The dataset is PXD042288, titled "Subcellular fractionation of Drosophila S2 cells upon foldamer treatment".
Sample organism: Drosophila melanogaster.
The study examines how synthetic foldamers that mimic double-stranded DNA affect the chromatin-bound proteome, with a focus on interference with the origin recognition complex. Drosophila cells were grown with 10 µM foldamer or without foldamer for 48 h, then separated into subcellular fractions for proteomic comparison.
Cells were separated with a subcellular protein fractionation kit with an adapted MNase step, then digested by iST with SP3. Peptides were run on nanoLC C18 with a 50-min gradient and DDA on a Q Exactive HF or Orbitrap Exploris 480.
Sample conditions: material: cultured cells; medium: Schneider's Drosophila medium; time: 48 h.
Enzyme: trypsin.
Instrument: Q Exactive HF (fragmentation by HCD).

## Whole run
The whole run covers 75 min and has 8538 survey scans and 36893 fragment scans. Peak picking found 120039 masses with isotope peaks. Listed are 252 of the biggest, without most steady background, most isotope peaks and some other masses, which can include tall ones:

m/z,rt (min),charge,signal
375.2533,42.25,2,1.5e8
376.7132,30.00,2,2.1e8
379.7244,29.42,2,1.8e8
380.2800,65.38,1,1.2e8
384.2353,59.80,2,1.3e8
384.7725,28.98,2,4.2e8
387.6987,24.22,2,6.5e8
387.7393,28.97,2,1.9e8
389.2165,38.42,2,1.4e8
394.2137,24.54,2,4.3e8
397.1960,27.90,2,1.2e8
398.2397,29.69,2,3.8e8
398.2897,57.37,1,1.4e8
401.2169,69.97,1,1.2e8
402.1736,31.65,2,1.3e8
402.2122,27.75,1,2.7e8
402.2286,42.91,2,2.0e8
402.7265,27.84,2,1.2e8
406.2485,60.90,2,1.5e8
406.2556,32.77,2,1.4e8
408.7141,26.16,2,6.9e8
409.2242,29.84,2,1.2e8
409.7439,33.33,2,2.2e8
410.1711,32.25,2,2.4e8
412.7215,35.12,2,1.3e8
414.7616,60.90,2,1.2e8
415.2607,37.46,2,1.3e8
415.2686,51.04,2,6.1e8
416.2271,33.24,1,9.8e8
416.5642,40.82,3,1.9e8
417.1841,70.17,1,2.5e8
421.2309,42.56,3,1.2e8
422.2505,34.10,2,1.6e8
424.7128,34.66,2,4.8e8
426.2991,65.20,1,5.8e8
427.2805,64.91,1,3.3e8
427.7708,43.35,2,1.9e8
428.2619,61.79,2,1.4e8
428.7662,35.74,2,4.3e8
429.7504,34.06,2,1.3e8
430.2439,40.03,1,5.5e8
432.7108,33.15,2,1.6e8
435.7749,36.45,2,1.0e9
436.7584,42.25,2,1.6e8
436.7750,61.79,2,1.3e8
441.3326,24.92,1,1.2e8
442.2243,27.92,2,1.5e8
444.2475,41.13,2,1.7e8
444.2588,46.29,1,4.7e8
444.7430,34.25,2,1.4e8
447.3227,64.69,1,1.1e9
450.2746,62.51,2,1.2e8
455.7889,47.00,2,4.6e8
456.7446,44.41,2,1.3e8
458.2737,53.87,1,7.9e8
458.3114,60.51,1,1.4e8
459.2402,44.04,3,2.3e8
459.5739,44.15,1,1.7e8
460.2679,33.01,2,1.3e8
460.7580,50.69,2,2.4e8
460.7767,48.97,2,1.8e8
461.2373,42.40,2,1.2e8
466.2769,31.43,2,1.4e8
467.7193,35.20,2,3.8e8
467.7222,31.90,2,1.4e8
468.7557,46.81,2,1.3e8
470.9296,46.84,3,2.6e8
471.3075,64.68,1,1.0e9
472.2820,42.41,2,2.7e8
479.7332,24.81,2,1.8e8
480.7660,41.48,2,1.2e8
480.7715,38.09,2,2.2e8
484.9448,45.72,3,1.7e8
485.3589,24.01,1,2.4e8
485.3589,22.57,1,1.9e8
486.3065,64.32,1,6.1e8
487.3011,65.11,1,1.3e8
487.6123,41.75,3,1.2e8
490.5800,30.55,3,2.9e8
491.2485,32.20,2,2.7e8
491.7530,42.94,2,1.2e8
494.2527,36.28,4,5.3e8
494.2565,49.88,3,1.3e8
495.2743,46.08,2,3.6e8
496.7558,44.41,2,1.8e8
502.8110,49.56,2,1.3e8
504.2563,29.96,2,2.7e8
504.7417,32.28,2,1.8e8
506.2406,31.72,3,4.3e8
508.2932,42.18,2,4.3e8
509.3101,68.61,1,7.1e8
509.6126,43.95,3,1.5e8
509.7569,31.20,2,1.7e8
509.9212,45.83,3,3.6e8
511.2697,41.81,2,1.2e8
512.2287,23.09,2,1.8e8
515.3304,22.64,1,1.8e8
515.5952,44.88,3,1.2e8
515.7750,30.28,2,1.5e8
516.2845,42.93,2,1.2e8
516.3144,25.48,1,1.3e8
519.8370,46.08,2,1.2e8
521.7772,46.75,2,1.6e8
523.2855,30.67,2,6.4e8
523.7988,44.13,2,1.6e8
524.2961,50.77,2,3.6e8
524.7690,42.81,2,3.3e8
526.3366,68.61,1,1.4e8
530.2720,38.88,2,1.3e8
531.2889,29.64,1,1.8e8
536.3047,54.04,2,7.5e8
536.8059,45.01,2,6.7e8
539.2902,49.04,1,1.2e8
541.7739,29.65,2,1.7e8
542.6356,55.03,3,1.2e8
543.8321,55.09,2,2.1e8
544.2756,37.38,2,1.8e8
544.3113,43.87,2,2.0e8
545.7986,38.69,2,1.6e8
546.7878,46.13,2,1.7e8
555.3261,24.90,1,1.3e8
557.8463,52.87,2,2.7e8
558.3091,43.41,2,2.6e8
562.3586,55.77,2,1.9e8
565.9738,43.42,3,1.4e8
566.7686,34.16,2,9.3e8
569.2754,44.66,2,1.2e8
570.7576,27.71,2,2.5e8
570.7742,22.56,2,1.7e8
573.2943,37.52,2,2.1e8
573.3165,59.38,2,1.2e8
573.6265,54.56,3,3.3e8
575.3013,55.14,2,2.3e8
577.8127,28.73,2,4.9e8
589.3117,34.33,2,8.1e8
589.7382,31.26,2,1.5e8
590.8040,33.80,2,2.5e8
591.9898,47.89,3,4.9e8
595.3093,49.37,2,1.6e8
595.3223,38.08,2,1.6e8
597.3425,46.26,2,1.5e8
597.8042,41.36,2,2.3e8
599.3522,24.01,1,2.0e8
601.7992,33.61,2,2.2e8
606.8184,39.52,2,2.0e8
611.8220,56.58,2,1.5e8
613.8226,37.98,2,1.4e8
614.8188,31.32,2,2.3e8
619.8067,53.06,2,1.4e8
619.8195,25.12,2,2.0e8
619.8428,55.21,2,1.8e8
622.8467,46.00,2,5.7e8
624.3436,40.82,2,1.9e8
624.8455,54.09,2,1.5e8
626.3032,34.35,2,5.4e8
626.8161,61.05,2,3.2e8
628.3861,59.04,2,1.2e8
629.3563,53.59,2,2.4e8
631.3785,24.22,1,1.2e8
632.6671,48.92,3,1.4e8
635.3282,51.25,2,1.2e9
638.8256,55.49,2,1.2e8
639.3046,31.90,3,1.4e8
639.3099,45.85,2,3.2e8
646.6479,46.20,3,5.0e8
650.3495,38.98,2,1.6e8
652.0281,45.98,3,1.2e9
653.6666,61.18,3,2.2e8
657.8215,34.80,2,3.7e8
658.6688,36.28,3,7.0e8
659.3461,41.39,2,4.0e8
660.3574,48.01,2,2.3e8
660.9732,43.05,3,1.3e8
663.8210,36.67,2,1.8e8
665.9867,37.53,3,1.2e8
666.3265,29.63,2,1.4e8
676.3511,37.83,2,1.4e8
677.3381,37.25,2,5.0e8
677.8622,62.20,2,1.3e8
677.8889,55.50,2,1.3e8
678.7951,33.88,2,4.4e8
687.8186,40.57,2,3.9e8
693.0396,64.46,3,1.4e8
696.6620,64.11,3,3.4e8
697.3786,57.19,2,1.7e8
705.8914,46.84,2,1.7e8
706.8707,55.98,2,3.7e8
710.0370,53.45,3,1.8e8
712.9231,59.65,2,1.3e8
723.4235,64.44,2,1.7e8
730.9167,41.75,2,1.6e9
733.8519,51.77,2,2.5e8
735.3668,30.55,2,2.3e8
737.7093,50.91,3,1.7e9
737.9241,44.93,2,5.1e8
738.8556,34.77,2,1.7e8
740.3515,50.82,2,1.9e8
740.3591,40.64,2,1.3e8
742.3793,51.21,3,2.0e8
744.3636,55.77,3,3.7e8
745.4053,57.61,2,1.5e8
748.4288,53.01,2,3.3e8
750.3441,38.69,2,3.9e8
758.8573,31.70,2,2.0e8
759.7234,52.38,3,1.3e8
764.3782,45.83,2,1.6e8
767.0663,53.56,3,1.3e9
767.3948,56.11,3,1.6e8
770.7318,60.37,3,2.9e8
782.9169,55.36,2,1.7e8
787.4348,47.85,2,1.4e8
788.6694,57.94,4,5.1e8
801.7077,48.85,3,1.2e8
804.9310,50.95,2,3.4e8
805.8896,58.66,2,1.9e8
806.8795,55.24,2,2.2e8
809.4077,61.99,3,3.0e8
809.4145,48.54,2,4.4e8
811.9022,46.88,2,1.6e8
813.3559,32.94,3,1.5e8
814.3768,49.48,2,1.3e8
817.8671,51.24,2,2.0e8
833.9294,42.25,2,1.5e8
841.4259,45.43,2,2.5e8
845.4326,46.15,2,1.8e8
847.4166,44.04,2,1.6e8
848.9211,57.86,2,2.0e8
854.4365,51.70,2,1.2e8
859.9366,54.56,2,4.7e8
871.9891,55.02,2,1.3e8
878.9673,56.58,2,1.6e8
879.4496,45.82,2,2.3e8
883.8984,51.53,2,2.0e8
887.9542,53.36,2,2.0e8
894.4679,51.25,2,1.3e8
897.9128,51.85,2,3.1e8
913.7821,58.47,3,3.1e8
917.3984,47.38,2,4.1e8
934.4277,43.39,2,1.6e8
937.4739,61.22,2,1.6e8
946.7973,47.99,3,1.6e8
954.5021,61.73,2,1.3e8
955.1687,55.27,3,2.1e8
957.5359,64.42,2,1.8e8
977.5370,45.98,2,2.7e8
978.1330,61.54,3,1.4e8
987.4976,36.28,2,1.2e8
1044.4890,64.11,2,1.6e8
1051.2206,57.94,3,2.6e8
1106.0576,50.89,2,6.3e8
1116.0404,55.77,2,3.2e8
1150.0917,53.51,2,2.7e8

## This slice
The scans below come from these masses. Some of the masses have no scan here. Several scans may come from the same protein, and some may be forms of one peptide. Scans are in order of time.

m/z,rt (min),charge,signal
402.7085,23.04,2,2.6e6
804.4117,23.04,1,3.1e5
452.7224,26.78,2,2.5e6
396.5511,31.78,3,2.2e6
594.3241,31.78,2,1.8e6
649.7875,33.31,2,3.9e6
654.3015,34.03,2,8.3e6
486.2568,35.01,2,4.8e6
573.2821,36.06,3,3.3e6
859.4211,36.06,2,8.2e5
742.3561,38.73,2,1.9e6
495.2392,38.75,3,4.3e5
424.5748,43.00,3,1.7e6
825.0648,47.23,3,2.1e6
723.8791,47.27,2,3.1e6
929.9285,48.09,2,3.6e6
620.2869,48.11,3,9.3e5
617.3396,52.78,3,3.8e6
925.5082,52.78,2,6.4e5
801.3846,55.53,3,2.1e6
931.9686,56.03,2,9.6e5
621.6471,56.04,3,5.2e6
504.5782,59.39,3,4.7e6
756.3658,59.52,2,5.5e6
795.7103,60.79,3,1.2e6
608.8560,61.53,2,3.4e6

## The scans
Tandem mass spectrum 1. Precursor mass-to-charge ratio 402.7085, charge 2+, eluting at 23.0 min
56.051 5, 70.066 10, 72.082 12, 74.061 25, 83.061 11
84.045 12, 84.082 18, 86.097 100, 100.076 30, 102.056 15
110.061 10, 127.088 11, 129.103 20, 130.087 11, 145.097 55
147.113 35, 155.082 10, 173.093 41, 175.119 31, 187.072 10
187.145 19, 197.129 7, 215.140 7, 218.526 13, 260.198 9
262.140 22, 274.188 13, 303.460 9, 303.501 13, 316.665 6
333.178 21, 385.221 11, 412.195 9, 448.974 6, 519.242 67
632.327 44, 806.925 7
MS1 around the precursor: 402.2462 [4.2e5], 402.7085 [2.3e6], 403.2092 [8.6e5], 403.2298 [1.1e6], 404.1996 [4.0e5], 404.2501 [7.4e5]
Candidates:
  ATLGEADK: firm, 98%
Labelled peaks: [(74.061, "imm. T"), (84.045, "imm. E-H2O"), (84.082, "imm. K-NH3"), (86.097, "imm. L/I"), (102.056, "imm. E"), (129.103, "y(1)-H2O"), (130.087, "y(1)-NH3"), (145.097, "a(2)"), (147.113, "y(1)"), (155.082, "b(2)-H2O"), (173.093, "b(2)"), (187.072, "int. GE"), (187.145, "int. TL-CO"), (197.129, "int. TL-H2O"), (215.140, "int. TL"), (262.140, "y(2)"), (316.665, "y(6)++"), (333.178, "y(3)"), (519.242, "y(5)"), (632.327, "y(6)")]

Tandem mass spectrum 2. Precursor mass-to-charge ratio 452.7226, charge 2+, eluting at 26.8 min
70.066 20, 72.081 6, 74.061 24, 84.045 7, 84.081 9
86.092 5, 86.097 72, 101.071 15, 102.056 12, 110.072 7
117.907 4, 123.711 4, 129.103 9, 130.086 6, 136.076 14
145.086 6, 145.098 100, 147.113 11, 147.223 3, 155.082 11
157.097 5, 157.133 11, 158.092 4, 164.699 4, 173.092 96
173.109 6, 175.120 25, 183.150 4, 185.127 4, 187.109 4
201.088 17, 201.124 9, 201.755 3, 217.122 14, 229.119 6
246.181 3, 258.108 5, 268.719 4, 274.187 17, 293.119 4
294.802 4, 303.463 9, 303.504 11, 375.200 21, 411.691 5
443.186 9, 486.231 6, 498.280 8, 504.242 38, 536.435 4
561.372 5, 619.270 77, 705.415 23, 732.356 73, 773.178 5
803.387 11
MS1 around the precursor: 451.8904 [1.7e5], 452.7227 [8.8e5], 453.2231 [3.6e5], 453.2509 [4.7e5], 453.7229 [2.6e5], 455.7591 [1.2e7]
Candidates:
  TALDEAER: firm, 99%
Labelled peaks: [(74.061, "a(1)"), (84.045, "imm. E-H2O"), (86.097, "imm. L/I"), (102.056, "imm. E"), (145.098, "a(2)"), (155.082, "b(2)-H2O"), (157.133, "int. AL-CO"), (158.092, "y(1)-NH3"), (173.092, "b(2)"), (175.120, "y(1)"), (185.127, "int. AL"), (201.088, "int. EA"), (201.124, "int. LD-CO"), (229.119, "int. LD"), (375.200, "y(3)"), (486.231, "y(4)-H2O"), (504.242, "y(4)"), (619.270, "y(5)"), (732.356, "y(6)"), (803.387, "y(7)")]

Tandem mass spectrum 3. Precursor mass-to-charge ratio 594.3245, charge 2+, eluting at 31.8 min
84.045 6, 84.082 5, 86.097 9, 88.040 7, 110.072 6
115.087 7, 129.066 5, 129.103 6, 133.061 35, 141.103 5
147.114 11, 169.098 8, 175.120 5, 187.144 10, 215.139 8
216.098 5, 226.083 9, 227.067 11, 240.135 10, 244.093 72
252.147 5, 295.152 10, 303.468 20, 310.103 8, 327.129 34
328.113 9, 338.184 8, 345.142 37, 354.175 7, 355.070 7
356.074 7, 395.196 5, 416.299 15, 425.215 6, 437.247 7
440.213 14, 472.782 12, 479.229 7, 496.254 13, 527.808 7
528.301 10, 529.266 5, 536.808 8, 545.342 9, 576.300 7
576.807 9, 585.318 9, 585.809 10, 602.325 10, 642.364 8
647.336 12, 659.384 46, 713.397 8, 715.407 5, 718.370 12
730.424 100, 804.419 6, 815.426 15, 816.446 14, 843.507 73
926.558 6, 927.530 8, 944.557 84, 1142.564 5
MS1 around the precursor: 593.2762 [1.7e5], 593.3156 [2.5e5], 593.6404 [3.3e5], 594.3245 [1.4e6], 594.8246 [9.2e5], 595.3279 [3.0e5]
Candidates:
  DQTLANELRK: firm, 99%
Labelled peaks: [(84.045, "imm. E-H2O"), (84.082, "imm. K-NH3"), (86.097, "imm. L/I"), (88.040, "a(1)"), (129.103, "y(1)-H2O"), (147.114, "y(1)"), (187.144, "int. TL-CO"), (215.139, "int. TL"), (216.098, "a(2)"), (226.083, "b(2)-H2O"), (227.067, "b(2)-NH3"), (244.093, "b(2)"), (327.129, "b(3)-H2O"), (328.113, "b(3)-NH3"), (345.142, "b(3)"), (416.299, "y(3)"), (440.213, "b(4)-H2O"), (472.782, "y(8)++"), (527.808, "y(9)-H2O++"), (528.301, "y(9)-NH3++"), (529.266, "b(5)"), (536.808, "y(9)++"), (545.342, "y(4)"), (585.318, "p-H2O++"), (585.809, "p-NH3++"), (642.364, "y(5)-NH3"), (659.384, "y(5)"), (713.397, "y(6)-NH3"), (730.424, "y(6)"), (843.507, "y(7)"), (927.530, "y(8)-NH3"), (944.557, "y(8)")]

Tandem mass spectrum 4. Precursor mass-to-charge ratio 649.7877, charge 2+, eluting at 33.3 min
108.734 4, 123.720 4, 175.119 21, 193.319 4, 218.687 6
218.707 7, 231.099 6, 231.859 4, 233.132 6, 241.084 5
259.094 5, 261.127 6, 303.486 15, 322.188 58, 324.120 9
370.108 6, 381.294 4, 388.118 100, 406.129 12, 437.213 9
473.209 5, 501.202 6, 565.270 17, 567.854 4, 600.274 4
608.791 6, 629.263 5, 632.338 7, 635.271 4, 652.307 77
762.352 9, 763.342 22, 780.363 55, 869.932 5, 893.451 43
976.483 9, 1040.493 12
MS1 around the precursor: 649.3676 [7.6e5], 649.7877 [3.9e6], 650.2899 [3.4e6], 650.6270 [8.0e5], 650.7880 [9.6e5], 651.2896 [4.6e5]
Candidates:
  EEM[+15.9949]LQSQDFR: firm, 99%
Labelled peaks: [(175.119, "y(1)"), (231.099, "a(2)"), (233.132, "int. M[+15.9949]L-CO"), (241.084, "b(2)-H2O"), (259.094, "b(2)"), (261.127, "int. M[+15.9949]L"), (322.188, "y(2)"), (388.118, "b(3)-H2O"), (406.129, "b(3)"), (437.213, "y(3)"), (501.202, "b(4)-H2O"), (565.270, "y(4)"), (629.263, "b(5)-H2O"), (635.271, "y(5)-NH3"), (652.307, "y(5)"), (762.352, "y(6)-H2O"), (763.342, "y(6)-NH3"), (780.363, "y(6)"), (893.451, "y(7)"), (976.483, "y(8)-CH4SO"), (1040.493, "y(8)")]

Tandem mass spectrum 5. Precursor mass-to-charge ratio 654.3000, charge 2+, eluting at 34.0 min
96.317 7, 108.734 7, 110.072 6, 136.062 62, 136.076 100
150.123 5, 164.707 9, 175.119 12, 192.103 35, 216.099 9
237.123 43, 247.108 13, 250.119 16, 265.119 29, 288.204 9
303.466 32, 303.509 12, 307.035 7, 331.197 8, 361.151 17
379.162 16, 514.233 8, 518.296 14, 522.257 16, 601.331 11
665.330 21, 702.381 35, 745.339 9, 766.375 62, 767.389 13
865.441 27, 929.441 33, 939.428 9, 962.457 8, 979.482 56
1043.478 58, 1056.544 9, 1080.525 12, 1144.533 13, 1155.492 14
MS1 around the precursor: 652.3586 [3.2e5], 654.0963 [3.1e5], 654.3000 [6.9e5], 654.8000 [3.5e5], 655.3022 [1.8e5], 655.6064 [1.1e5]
Candidates:
  YTNYTM[+15.9949]ETLR: firm, 99%
Labelled peaks: [(136.076, "imm. Y"), (175.119, "y(1)"), (216.099, "int. TN"), (237.123, "a(2)"), (247.108, "b(2)-H2O"), (265.119, "b(2)"), (288.204, "y(2)"), (361.151, "b(3)-H2O"), (379.162, "b(3)"), (518.296, "y(4)"), (601.331, "y(5)-CH4SO"), (665.330, "y(5)"), (702.381, "y(6)-CH4SO"), (766.375, "y(6)"), (865.441, "y(7)-CH4SO"), (929.441, "y(7)"), (979.482, "y(8)-CH4SO"), (1043.478, "y(8)"), (1144.533, "y(9)")]

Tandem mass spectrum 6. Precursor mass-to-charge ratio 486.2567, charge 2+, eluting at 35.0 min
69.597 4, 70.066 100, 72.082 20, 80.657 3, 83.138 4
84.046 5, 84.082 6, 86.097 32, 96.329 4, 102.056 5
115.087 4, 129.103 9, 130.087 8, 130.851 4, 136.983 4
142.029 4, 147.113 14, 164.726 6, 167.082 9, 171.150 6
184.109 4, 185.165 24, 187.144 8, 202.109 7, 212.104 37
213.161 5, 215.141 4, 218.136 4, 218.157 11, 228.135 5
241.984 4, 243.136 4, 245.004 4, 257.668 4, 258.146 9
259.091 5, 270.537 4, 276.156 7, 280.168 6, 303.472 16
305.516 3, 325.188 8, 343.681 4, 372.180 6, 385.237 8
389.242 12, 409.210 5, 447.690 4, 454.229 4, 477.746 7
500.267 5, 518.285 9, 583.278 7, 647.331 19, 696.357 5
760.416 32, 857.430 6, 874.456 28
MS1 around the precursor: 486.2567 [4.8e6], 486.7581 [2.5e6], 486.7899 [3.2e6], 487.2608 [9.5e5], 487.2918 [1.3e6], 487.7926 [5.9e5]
Candidates:
  PNIEELEK: firm, 99%
Labelled peaks: [(70.066, "imm. P"), (84.046, "imm. E-H2O"), (84.082, "imm. K-NH3"), (86.097, "imm. L/I"), (102.056, "imm. E"), (129.103, "y(1)-H2O"), (130.087, "y(1)-NH3"), (147.113, "y(1)"), (184.109, "a(2)"), (212.104, "b(2)"), (215.141, "int. IE-CO"), (228.135, "int. NI"), (243.136, "int. IE"), (258.146, "y(2)-H2O"), (259.091, "int. EE"), (276.156, "y(2)"), (325.188, "b(3)"), (372.180, "int. IEE"), (389.242, "y(3)"), (454.229, "b(4)"), (477.746, "p-NH3++"), (500.267, "y(4)-H2O"), (518.285, "y(4)"), (583.278, "b(5)"), (647.331, "y(5)"), (696.357, "b(6)"), (760.416, "y(6)"), (857.430, "y(7)-NH3"), (874.456, "y(7)")]

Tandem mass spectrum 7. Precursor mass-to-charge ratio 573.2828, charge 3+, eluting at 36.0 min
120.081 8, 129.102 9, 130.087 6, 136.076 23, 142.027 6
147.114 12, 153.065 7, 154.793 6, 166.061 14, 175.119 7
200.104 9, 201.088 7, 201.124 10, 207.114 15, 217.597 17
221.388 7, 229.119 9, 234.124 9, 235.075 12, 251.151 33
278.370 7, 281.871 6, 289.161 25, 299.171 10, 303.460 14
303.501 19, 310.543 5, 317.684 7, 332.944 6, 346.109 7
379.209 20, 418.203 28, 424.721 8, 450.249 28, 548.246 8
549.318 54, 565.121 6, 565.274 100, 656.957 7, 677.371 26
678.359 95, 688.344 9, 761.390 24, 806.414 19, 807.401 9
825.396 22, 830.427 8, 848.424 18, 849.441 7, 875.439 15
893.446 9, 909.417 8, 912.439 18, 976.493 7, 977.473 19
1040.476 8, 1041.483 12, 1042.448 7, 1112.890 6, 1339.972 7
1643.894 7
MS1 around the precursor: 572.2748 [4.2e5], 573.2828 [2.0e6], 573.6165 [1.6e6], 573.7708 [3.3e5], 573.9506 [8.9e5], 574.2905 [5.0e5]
Candidates:
  IHQAVQESM[+15.9949]IFENR: firm, 99%
Labelled peaks: [(120.081, "imm. F"), (175.119, "y(1)"), (200.104, "int. QA"), (235.075, "int. SM[+15.9949]"), (251.151, "b(2)"), (289.161, "y(2)"), (299.171, "int. QAV"), (379.209, "b(3)"), (418.203, "y(3)"), (450.249, "b(4)"), (548.246, "y(4)-NH3"), (549.318, "b(5)"), (565.274, "y(4)"), (677.371, "b(6)"), (678.359, "y(5)"), (761.390, "y(6)-CH4SO"), (806.414, "b(7)"), (825.396, "y(6)"), (848.424, "y(7)-CH4SO"), (875.439, "b(8)-H2O"), (893.446, "b(8)"), (912.439, "y(7)"), (977.473, "y(8)-CH4SO"), (1040.476, "b(9)"), (1041.483, "y(8)")]

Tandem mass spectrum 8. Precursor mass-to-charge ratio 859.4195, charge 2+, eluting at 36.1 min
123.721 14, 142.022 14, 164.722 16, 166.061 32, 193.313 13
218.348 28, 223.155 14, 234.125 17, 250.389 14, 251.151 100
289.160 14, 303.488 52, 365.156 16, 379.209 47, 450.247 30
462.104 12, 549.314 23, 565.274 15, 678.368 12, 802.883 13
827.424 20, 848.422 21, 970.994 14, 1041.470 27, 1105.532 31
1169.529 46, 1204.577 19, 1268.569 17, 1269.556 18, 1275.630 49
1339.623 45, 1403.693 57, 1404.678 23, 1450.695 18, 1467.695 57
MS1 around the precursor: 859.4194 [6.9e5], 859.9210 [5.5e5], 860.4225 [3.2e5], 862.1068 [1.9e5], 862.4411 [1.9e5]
The same neutral mass as scan 7, at another charge and at about the same time. Recurring here: scan 7's b(2), b(3), b(4), b(5), y(2), y(4), y(5) and y(8).
Candidates:
  IHQAVQESM[+15.9949]IFENR: firm, 99%
Labelled peaks: [(223.155, "a(2)"), (251.151, "b(2)"), (289.160, "y(2)"), (379.209, "b(3)"), (450.247, "b(4)"), (549.314, "b(5)"), (565.274, "y(4)"), (678.368, "y(5)"), (802.883, "y(13)++"), (827.424, "p-CH4SO++"), (1041.470, "y(8)"), (1105.532, "y(9)-CH4SO"), (1169.529, "y(9)"), (1275.630, "y(11)-CH4SO"), (1339.623, "y(11)"), (1403.693, "y(12)-CH4SO"), (1467.695, "y(12)")]

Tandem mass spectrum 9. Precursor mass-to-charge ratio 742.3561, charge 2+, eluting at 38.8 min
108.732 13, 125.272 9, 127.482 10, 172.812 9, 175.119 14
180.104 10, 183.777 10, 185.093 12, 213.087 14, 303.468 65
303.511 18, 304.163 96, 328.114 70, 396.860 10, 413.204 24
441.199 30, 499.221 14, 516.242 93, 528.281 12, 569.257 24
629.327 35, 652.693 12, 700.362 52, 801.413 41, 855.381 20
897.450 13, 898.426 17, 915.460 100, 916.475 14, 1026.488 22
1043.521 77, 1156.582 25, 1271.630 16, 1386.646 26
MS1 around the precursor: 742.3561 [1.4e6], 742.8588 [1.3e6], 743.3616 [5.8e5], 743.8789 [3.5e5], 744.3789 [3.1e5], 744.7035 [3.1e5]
Candidates:
  PDDLQNTALPDER: firm, 99%
Labelled peaks: [(175.119, "y(1)"), (185.093, "a(2)"), (213.087, "b(2)"), (304.163, "y(2)"), (328.114, "b(3)"), (413.204, "a(4)"), (441.199, "b(4)"), (499.221, "y(4)-NH3"), (516.242, "y(4)"), (569.257, "b(5)"), (629.327, "y(5)"), (700.362, "y(6)"), (801.413, "y(7)"), (855.381, "b(8)"), (897.450, "y(8)-H2O"), (898.426, "y(8)-NH3"), (915.460, "y(8)"), (1026.488, "y(9)-NH3"), (1043.521, "y(9)"), (1156.582, "y(10)"), (1271.630, "y(11)"), (1386.646, "y(12)")]

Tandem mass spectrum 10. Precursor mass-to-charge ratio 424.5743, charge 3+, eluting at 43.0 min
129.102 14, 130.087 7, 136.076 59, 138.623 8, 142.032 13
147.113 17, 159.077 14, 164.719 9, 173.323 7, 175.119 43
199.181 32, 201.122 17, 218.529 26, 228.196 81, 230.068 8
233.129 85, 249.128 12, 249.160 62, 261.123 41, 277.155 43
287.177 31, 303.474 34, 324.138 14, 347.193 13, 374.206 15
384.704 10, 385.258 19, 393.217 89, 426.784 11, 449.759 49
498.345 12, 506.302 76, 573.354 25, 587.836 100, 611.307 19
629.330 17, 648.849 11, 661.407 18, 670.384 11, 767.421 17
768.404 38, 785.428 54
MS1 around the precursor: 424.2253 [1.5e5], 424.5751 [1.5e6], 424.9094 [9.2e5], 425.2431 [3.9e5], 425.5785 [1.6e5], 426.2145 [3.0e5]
Candidates:
  PYILPDELRR: firm, 99%
Labelled peaks: [(136.076, "imm. Y"), (175.119, "y(1)"), (233.129, "a(2)"), (249.160, "int. YI-CO"), (261.123, "b(2)"), (277.155, "int. YI"), (287.177, "y(4)++"), (374.206, "b(3)"), (384.704, "y(6)-NH3++"), (393.217, "y(6)++"), (449.759, "y(7)++"), (506.302, "y(8)++"), (587.836, "y(9)++"), (767.421, "y(6)-H2O"), (768.404, "y(6)-NH3"), (785.428, "y(6)")]

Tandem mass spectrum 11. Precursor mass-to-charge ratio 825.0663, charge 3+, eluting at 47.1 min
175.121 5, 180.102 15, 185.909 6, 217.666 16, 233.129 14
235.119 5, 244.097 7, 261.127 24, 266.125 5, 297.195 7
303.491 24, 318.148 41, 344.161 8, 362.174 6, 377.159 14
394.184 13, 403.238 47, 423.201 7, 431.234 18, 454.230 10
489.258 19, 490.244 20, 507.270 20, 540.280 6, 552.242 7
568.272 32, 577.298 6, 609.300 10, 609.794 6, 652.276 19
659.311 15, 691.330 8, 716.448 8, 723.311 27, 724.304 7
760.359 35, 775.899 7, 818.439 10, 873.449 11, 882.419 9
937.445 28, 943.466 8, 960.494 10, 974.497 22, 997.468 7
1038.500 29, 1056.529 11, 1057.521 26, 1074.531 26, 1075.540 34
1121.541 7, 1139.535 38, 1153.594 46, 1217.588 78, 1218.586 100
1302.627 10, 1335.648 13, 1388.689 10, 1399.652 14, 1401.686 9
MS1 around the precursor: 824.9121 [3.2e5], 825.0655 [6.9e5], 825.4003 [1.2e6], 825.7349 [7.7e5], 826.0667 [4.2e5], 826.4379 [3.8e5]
Candidates:
  QHQIPGGLENPYTTLTANDM[+15.9949]TR: firm, 99%
Labelled peaks: [(175.121, "y(1)"), (266.125, "b(2)"), (344.161, "int. PYT-H2O"), (362.174, "int. PYT"), (377.159, "b(3)-NH3"), (394.184, "b(3)"), (423.201, "y(3)"), (454.230, "int. LENP"), (489.258, "b(4)-H2O"), (490.244, "b(4)-NH3"), (507.270, "b(4)"), (568.272, "int. PGGLEN"), (577.298, "b(11)-H2O++"), (652.276, "y(5)"), (659.311, "b(12)-NH3++"), (691.330, "y(12)-H2O++"), (723.311, "y(6)"), (760.359, "b(14)-NH3++"), (873.449, "y(8)-CH4SO"), (937.445, "y(8)"), (943.466, "b(9)-NH3"), (960.494, "b(9)"), (974.497, "y(9)-CH4SO"), (1038.500, "y(9)"), (1056.529, "b(10)-H2O"), (1057.521, "b(10)-NH3"), (1074.531, "b(10)"), (1075.540, "y(10)-CH4SO"), (1121.541, "y(10)-H2O"), (1139.535, "y(10)"), (1153.594, "b(11)-H2O"), (1399.652, "y(12)")]

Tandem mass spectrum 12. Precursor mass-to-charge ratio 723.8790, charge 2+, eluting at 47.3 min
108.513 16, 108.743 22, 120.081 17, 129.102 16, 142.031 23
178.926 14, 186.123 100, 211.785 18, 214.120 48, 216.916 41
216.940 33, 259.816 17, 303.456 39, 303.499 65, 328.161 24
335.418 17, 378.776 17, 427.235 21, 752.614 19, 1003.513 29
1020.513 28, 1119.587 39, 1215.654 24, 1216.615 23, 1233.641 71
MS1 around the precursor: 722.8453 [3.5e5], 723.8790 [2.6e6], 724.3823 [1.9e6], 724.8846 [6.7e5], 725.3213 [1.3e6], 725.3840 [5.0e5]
Candidates:
  NVNVQNFHLSFK: good, 90%
Labelled peaks: [(120.081, "imm. F"), (129.102, "y(1)-H2O"), (186.123, "a(2)"), (214.120, "b(2)"), (328.161, "b(3)"), (427.235, "b(4)"), (1003.513, "y(8)-NH3"), (1020.513, "y(8)"), (1119.587, "y(9)"), (1216.615, "y(10)-NH3"), (1233.641, "y(10)")]

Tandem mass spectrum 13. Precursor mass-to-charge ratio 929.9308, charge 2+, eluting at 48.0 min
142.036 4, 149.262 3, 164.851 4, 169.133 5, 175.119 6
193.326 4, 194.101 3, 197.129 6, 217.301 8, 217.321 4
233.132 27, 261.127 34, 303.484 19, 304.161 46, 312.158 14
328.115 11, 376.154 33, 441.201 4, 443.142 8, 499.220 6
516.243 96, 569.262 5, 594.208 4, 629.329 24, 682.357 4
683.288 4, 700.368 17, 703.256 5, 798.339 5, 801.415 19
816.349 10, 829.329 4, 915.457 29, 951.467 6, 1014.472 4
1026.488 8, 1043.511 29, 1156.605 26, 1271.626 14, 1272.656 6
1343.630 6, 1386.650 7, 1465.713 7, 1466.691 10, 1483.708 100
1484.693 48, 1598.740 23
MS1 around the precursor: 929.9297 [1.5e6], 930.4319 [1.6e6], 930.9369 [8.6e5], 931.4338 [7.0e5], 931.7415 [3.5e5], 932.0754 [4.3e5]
Compared with scan 9, the neutral mass is about 375.15 Da heavier. The peaks in common include that scan's y(5), y(6), y(7), y(8), y(9), y(10), y(11) and y(12). Moved by the same mass: that scan's b(3) to 703.256 (b(6) here), b(4) to 816.349 (b(7) here).
Candidates:
  M[+15.9949]LDPDDLQNTALPDER: firm, 99%
Labelled peaks: [(175.119, "y(1)"), (197.129, "b(2)-CH4SO"), (233.132, "a(2)"), (261.127, "b(2)"), (304.161, "y(2)"), (312.158, "b(3)-CH4SO"), (328.115, "int. DPD"), (376.154, "b(3)"), (441.201, "int. LDPD"), (443.142, "int. DPDD"), (499.220, "y(4)-NH3"), (516.243, "y(4)"), (569.262, "int. PDDLQ"), (629.329, "y(5)"), (682.357, "y(6)-H2O"), (700.368, "y(6)"), (703.256, "b(6)"), (798.339, "b(7)-H2O"), (801.415, "y(7)"), (816.349, "b(7)"), (915.457, "y(8)"), (1026.488, "y(9)-NH3"), (1043.511, "y(9)"), (1156.605, "y(10)"), (1271.626, "y(11)"), (1343.630, "b(12)"), (1386.650, "y(12)"), (1465.713, "y(13)-H2O"), (1466.691, "y(13)-NH3"), (1483.708, "y(13)"), (1598.740, "y(14)")]

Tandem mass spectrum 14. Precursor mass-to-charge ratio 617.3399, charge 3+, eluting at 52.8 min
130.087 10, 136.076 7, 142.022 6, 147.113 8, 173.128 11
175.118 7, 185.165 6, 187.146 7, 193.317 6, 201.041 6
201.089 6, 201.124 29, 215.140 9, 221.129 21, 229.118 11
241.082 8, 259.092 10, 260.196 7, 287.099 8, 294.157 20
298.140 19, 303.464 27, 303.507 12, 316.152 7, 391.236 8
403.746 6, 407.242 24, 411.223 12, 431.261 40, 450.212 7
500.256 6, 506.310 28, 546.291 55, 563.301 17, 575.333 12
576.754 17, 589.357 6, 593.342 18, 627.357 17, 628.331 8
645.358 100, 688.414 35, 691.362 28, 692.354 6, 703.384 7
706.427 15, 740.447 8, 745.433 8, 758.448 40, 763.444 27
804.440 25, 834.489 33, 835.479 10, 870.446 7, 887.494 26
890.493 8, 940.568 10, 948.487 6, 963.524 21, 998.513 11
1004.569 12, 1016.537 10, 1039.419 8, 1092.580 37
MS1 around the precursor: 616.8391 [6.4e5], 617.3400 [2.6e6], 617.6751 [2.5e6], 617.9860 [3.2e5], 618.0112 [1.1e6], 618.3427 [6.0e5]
Candidates:
  GVHLVSIGAEEIVDGNLK: firm, 99%
Labelled peaks: [(130.087, "y(1)-NH3"), (147.113, "y(1)"), (173.128, "int. SI-CO"), (201.089, "int. AE"), (201.124, "int. SI"), (241.082, "int. EE-H2O"), (259.092, "int. EE"), (260.196, "y(2)"), (287.099, "int. DGN"), (294.157, "b(3)"), (407.242, "b(4)"), (431.261, "y(4)"), (500.256, "y(9)-NH3++"), (506.310, "b(5)"), (546.291, "y(5)"), (575.333, "b(6)-H2O"), (593.342, "b(6)"), (627.357, "y(6)-H2O"), (628.331, "y(6)-NH3"), (645.358, "y(6)"), (688.414, "b(7)-H2O"), (706.427, "b(7)"), (745.433, "b(8)-H2O"), (758.448, "y(7)"), (763.444, "b(8)"), (834.489, "b(9)"), (870.446, "y(8)-NH3"), (887.494, "y(8)"), (963.524, "b(10)"), (998.513, "y(9)-H2O"), (1016.537, "y(9)"), (1092.580, "b(11)")]

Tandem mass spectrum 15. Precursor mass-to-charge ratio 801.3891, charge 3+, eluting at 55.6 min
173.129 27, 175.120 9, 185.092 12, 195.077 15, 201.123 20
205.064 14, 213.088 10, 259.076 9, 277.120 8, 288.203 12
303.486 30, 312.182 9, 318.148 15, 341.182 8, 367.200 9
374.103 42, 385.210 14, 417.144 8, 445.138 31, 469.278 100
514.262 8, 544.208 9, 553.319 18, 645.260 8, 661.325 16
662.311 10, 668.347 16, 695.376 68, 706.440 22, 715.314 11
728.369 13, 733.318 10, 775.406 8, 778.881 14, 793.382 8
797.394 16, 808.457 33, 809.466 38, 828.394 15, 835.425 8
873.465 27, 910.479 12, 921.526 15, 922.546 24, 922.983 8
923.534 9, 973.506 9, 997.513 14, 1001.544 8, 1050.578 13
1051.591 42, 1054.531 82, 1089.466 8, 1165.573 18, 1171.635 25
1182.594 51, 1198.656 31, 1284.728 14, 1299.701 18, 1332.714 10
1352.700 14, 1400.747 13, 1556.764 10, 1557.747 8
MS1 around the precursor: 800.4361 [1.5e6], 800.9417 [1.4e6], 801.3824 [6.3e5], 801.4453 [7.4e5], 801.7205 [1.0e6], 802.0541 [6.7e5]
Candidates:
  QM[+15.9949]DAVTAIGM[+15.9949]GLQGSLEDQLHR: firm, 99%
Labelled peaks: [(175.120, "y(1)"), (259.076, "b(2)-NH3"), (312.182, "y(2)"), (318.148, "int. IGM[+15.9949]"), (374.103, "b(3)-NH3"), (445.138, "b(4)-NH3"), (544.208, "b(5)-NH3"), (553.319, "y(4)"), (645.260, "b(6)-NH3"), (668.347, "y(5)"), (715.314, "b(7)-H2O"), (733.318, "b(7)"), (778.881, "y(14)++"), (797.394, "y(6)"), (828.394, "b(8)-H2O"), (835.425, "y(15)++"), (910.479, "y(7)"), (997.513, "y(8)"), (1054.531, "y(9)"), (1165.573, "y(10)-NH3"), (1182.594, "y(10)"), (1352.700, "y(12)"), (1556.764, "y(14)")]

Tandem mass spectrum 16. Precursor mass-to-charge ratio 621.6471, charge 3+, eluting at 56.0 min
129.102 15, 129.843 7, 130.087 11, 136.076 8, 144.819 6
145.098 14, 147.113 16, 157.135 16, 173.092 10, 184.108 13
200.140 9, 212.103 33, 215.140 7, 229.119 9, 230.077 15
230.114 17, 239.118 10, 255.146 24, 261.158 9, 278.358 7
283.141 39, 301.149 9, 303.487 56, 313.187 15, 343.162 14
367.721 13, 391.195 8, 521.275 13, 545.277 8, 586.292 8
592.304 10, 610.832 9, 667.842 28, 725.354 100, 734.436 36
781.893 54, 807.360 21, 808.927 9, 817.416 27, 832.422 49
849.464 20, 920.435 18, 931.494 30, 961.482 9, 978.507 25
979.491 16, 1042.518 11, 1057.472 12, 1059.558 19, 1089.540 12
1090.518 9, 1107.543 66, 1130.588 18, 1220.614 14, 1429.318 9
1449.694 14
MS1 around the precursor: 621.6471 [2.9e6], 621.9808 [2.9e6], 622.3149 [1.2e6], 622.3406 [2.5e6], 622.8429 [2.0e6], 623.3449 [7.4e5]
Candidates:
  AGTAIDNIEEDFRNGLK: firm, 99%
Labelled peaks: [(129.102, "y(1)-H2O"), (130.087, "y(1)-NH3"), (145.098, "int. TA-CO"), (147.113, "y(1)"), (173.092, "int. TA"), (212.103, "b(3)-H2O"), (229.119, "int. ID"), (230.077, "int. DN"), (230.114, "b(3)"), (283.141, "b(4)-H2O"), (301.149, "b(4)"), (343.162, "int. IDN"), (367.721, "y(6)++"), (545.277, "y(9)-H2O++"), (667.842, "y(11)++"), (725.354, "y(12)++"), (734.436, "y(6)"), (781.893, "y(13)++"), (817.416, "y(14)++"), (832.422, "y(7)-NH3"), (849.464, "y(7)"), (961.482, "y(8)-NH3"), (978.507, "y(8)"), (1089.540, "y(9)-H2O"), (1090.518, "y(9)-NH3"), (1107.543, "y(9)"), (1220.614, "y(10)"), (1449.694, "y(12)")]

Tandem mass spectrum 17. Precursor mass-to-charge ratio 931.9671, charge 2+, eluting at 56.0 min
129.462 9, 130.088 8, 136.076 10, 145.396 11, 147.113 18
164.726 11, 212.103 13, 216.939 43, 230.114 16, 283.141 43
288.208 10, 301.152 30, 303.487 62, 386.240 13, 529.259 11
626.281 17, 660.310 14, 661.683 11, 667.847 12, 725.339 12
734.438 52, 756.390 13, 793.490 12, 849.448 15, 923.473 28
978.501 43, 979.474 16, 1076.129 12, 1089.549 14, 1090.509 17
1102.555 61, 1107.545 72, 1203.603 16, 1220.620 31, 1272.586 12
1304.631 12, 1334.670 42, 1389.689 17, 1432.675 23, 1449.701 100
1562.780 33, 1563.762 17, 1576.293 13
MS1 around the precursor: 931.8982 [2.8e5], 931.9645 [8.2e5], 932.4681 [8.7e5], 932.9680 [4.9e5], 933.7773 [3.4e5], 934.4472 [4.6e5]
Same neutral mass as scan 16, at another charge and at about the same time. The peaks in common include that scan's b(4), y(1), y(6), y(8), y(9), y(10), y(11)++ and y(12).
Candidates:
  AGTAIDNIEEDFRNGLK: firm, 99%
Labelled peaks: [(130.088, "y(1)-NH3"), (147.113, "y(1)"), (212.103, "b(3)-H2O"), (230.114, "b(3)"), (283.141, "b(4)-H2O"), (301.152, "b(4)"), (529.259, "b(6)"), (626.281, "b(7)-NH3"), (667.847, "y(11)++"), (734.438, "y(6)"), (756.390, "b(8)"), (978.501, "y(8)"), (1090.509, "y(9)-NH3"), (1107.545, "y(9)"), (1203.603, "y(10)-NH3"), (1220.620, "y(10)"), (1334.670, "y(11)"), (1432.675, "b(13)"), (1449.701, "y(12)"), (1562.780, "y(13)")]

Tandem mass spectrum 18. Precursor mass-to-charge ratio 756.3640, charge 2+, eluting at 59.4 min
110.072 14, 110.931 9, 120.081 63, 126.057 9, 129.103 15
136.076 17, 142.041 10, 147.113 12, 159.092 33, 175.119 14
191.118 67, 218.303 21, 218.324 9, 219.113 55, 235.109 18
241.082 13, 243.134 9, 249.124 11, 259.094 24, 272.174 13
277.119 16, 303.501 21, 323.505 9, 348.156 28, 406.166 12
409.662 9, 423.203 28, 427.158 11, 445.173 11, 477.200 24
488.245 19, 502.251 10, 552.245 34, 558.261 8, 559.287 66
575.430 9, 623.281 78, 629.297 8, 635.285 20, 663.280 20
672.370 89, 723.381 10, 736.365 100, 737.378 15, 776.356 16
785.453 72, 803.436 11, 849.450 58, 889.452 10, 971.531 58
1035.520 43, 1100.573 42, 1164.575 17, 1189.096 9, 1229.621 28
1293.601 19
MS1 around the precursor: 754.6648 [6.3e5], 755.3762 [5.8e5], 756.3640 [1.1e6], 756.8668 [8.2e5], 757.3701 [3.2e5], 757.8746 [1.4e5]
Candidates:
  AFEEWLLAETM[+15.9949]R: firm, 99%
Labelled peaks: [(120.081, "imm. F"), (159.092, "imm. W"), (175.119, "y(1)"), (191.118, "a(2)"), (219.113, "b(2)"), (241.082, "int. EE-H2O"), (249.124, "int. FE-CO"), (259.094, "int. EE"), (277.119, "int. FE"), (348.156, "b(3)"), (423.203, "y(3)"), (427.158, "int. EEW-H2O"), (445.173, "int. EEW"), (477.200, "b(4)"), (488.245, "y(4)-CH4SO"), (552.245, "y(4)"), (559.287, "y(5)-CH4SO"), (623.281, "y(5)"), (635.285, "a(5)"), (663.280, "b(5)"), (672.370, "y(6)-CH4SO"), (736.365, "y(6)"), (776.356, "b(6)"), (785.453, "y(7)-CH4SO"), (849.450, "y(7)"), (889.452, "b(7)"), (971.531, "y(8)-CH4SO"), (1035.520, "y(8)"), (1100.573, "y(9)-CH4SO"), (1164.575, "y(9)"), (1229.621, "y(10)-CH4SO"), (1293.601, "y(10)")]

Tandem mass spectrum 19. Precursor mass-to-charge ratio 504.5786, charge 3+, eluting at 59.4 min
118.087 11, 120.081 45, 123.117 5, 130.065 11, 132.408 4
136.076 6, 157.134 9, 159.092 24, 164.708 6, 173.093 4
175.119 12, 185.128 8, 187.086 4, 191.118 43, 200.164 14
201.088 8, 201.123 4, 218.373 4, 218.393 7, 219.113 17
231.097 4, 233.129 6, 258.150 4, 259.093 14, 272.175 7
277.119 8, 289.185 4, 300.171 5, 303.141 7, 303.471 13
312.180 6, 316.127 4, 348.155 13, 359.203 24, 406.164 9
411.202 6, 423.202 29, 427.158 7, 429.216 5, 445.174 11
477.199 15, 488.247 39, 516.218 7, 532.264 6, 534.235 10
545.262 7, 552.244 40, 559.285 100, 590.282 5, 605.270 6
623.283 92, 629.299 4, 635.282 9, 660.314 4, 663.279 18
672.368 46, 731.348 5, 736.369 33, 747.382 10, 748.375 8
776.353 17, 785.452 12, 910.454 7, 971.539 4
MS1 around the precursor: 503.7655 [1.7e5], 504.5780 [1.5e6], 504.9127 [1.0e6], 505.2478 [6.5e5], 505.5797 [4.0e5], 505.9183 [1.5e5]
The same neutral mass as scan 18, at another charge and at about the same time. Shared peaks include that scan's b(3), b(4), b(5), y(1), y(3), y(4), y(5) and y(6).
Candidates:
  AFEEWLLAETM[+15.9949]R: firm, 99%
Labelled peaks: [(120.081, "imm. F"), (157.134, "int. LA-CO"), (159.092, "imm. W"), (173.093, "int. AE-CO"), (175.119, "y(1)"), (185.128, "int. LA"), (191.118, "a(2)"), (201.088, "int. AE"), (219.113, "b(2)"), (231.097, "int. ET"), (259.093, "int. EE"), (272.175, "int. WL-CO"), (277.119, "int. FE"), (300.171, "int. WL"), (303.141, "y(5)-H2O++"), (316.127, "int. EW"), (348.155, "b(3)"), (359.203, "y(3)-CH4SO"), (406.164, "int. FEE"), (411.202, "int. EWL-H2O"), (423.202, "y(3)"), (429.216, "int. EWL"), (445.174, "int. EEW"), (477.199, "b(4)"), (488.247, "y(4)-CH4SO"), (534.235, "y(4)-H2O"), (552.244, "y(4)"), (559.285, "y(5)-CH4SO"), (605.270, "y(5)-H2O"), (623.283, "y(5)"), (635.282, "a(5)"), (663.279, "b(5)"), (672.368, "y(6)-CH4SO"), (736.369, "y(6)"), (785.452, "y(7)-CH4SO")]

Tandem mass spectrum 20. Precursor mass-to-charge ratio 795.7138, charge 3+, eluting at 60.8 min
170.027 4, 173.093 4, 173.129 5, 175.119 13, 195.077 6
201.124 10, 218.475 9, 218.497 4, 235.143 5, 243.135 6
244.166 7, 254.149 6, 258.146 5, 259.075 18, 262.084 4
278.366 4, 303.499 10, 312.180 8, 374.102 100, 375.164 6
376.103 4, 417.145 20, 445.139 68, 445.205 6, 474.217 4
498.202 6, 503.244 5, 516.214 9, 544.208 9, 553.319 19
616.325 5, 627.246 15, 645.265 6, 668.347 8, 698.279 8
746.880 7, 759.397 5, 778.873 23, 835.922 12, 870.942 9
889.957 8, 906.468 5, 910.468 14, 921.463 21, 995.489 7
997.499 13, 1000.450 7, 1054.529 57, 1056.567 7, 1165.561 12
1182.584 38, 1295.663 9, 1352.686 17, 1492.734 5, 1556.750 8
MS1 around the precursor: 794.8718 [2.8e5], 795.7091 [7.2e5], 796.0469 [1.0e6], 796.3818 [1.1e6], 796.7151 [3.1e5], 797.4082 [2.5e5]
Compared with scan 15, this peptide measures about 17.03 Da lighter. Shared peaks include that scan's y(5), y(7), y(8), y(9), y(10), y(12), y(14) and y(14)++.
Candidates:
  [-17.0265]-QM[+15.9949]DAVTAIGM[+15.9949]GLQGSLEDQLHR: firm, 99%
Labelled peaks: [(173.093, "int. TA"), (173.129, "int. VT-CO"), (175.119, "y(1)"), (195.077, "b(2)-CH4SO"), (201.124, "int. VT"), (243.135, "int. LE"), (258.146, "int. GSL"), (259.075, "b(2)"), (262.084, "int. GM[+15.9949]G"), (312.180, "y(2)"), (374.102, "b(3)"), (417.145, "a(4)"), (445.139, "b(4)"), (516.214, "a(5)"), (544.208, "b(5)"), (553.319, "y(4)"), (627.246, "b(6)-H2O"), (668.347, "y(5)"), (698.279, "b(7)-H2O"), (746.880, "y(14)-CH4SO++"), (778.873, "y(14)++"), (870.942, "y(16)++"), (910.468, "y(7)"), (921.463, "y(17)++"), (997.499, "y(8)"), (1054.529, "y(9)"), (1165.561, "y(10)-NH3"), (1182.584, "y(10)"), (1295.663, "y(11)"), (1352.686, "y(12)"), (1556.750, "y(14)")]

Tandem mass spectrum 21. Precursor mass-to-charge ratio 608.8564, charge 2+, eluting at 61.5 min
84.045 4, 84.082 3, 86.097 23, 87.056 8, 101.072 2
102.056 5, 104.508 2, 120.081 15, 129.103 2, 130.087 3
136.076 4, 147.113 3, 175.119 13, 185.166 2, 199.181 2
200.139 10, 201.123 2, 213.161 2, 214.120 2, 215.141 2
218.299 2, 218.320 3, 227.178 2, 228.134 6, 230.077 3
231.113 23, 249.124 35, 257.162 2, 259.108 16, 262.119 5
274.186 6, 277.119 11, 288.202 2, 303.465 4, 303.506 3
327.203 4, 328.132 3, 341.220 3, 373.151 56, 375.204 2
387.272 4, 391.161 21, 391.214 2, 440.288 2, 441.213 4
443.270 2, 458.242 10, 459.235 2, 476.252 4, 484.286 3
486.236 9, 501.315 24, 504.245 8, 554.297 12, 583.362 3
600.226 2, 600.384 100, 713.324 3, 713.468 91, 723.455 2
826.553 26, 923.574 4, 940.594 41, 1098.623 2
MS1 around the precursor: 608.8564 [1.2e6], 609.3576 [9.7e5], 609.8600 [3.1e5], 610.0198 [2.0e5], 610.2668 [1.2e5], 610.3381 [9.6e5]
Candidates:
  EFNLIVNLVR: firm, 99%
Labelled peaks: [(84.045, "imm. E-H2O"), (86.097, "imm. L/I"), (87.056, "imm. N"), (102.056, "a(1)"), (120.081, "imm. F"), (175.119, "y(1)"), (185.166, "int. IV-CO"), (199.181, "int. LI-CO"), (200.139, "int. NL-CO"), (213.161, "int. IV"), (214.120, "int. VN"), (227.178, "int. LI"), (228.134, "int. NL"), (249.124, "a(2)"), (257.162, "y(2)-NH3"), (259.108, "b(2)-H2O"), (262.119, "int. FN"), (274.186, "y(2)"), (277.119, "b(2)"), (327.203, "int. IVN"), (341.220, "int. NLI"), (373.151, "b(3)-H2O"), (375.204, "int. FNL"), (387.272, "y(3)"), (391.161, "b(3)"), (440.288, "int. NLIV"), (476.252, "a(4)"), (484.286, "y(4)-NH3"), (486.236, "b(4)-H2O"), (501.315, "y(4)"), (504.245, "b(4)"), (583.362, "y(5)-NH3"), (600.384, "y(5)"), (713.468, "y(6)"), (826.553, "y(7)"), (923.574, "y(8)-NH3"), (940.594, "y(8)")]

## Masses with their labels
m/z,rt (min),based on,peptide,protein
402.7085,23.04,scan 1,ATLGEADK,Actn
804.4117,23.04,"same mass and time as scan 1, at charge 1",ATLGEADK,Actn
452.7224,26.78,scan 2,TALDEAER,Actn
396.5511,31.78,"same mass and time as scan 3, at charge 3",DQTLANELRK,Actn
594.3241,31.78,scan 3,DQTLANELRK,Actn
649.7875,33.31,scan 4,EEM[+15.9949]LQSQDFR,Actn
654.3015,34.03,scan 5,YTNYTM[+15.9949]ETLR,Actn
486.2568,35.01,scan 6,PNIEELEK,Actn
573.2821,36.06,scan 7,IHQAVQESM[+15.9949]IFENR,Actn
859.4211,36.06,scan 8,IHQAVQESM[+15.9949]IFENR,Actn
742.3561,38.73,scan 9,PDDLQNTALPDER,a variant or close relative of Actn
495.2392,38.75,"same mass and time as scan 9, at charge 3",PDDLQNTALPDER,a variant or close relative of Actn
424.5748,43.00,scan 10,PYILPDELRR,Actn
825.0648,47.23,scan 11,QHQIPGGLENPYTTLTANDM[+15.9949]TR,Actn
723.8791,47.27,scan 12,NVNVQNFHLSFK,Actn
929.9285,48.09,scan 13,M[+15.9949]LDPDDLQNTALPDER,a variant or close relative of Actn
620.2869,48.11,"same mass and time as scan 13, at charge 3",M[+15.9949]LDPDDLQNTALPDER,a variant or close relative of Actn
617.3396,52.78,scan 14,GVHLVSIGAEEIVDGNLK,Actn
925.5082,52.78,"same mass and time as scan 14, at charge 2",GVHLVSIGAEEIVDGNLK,Actn
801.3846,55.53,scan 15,QM[+15.9949]DAVTAIGM[+15.9949]GLQGSLEDQLHR,Actn
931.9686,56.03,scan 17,AGTAIDNIEEDFRNGLK,Actn
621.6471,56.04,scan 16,AGTAIDNIEEDFRNGLK,Actn
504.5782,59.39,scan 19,AFEEWLLAETM[+15.9949]R,Actn
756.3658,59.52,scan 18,AFEEWLLAETM[+15.9949]R,Actn
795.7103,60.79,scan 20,[-17.0265]-QM[+15.9949]DAVTAIGM[+15.9949]GLQGSLEDQLHR,Actn
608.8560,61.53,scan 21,EFNLIVNLVR,Actn

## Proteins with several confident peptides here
- Scans 1, 2, 3, 4, 5, 6, 7, 8, 9, 10, 11, 12, 13, 14, 15, 16, 17, 18, 19, 20 and 21: 17 peptides of Alpha-actinin, sarcomeric (Actn, P18091) or of its close relatives.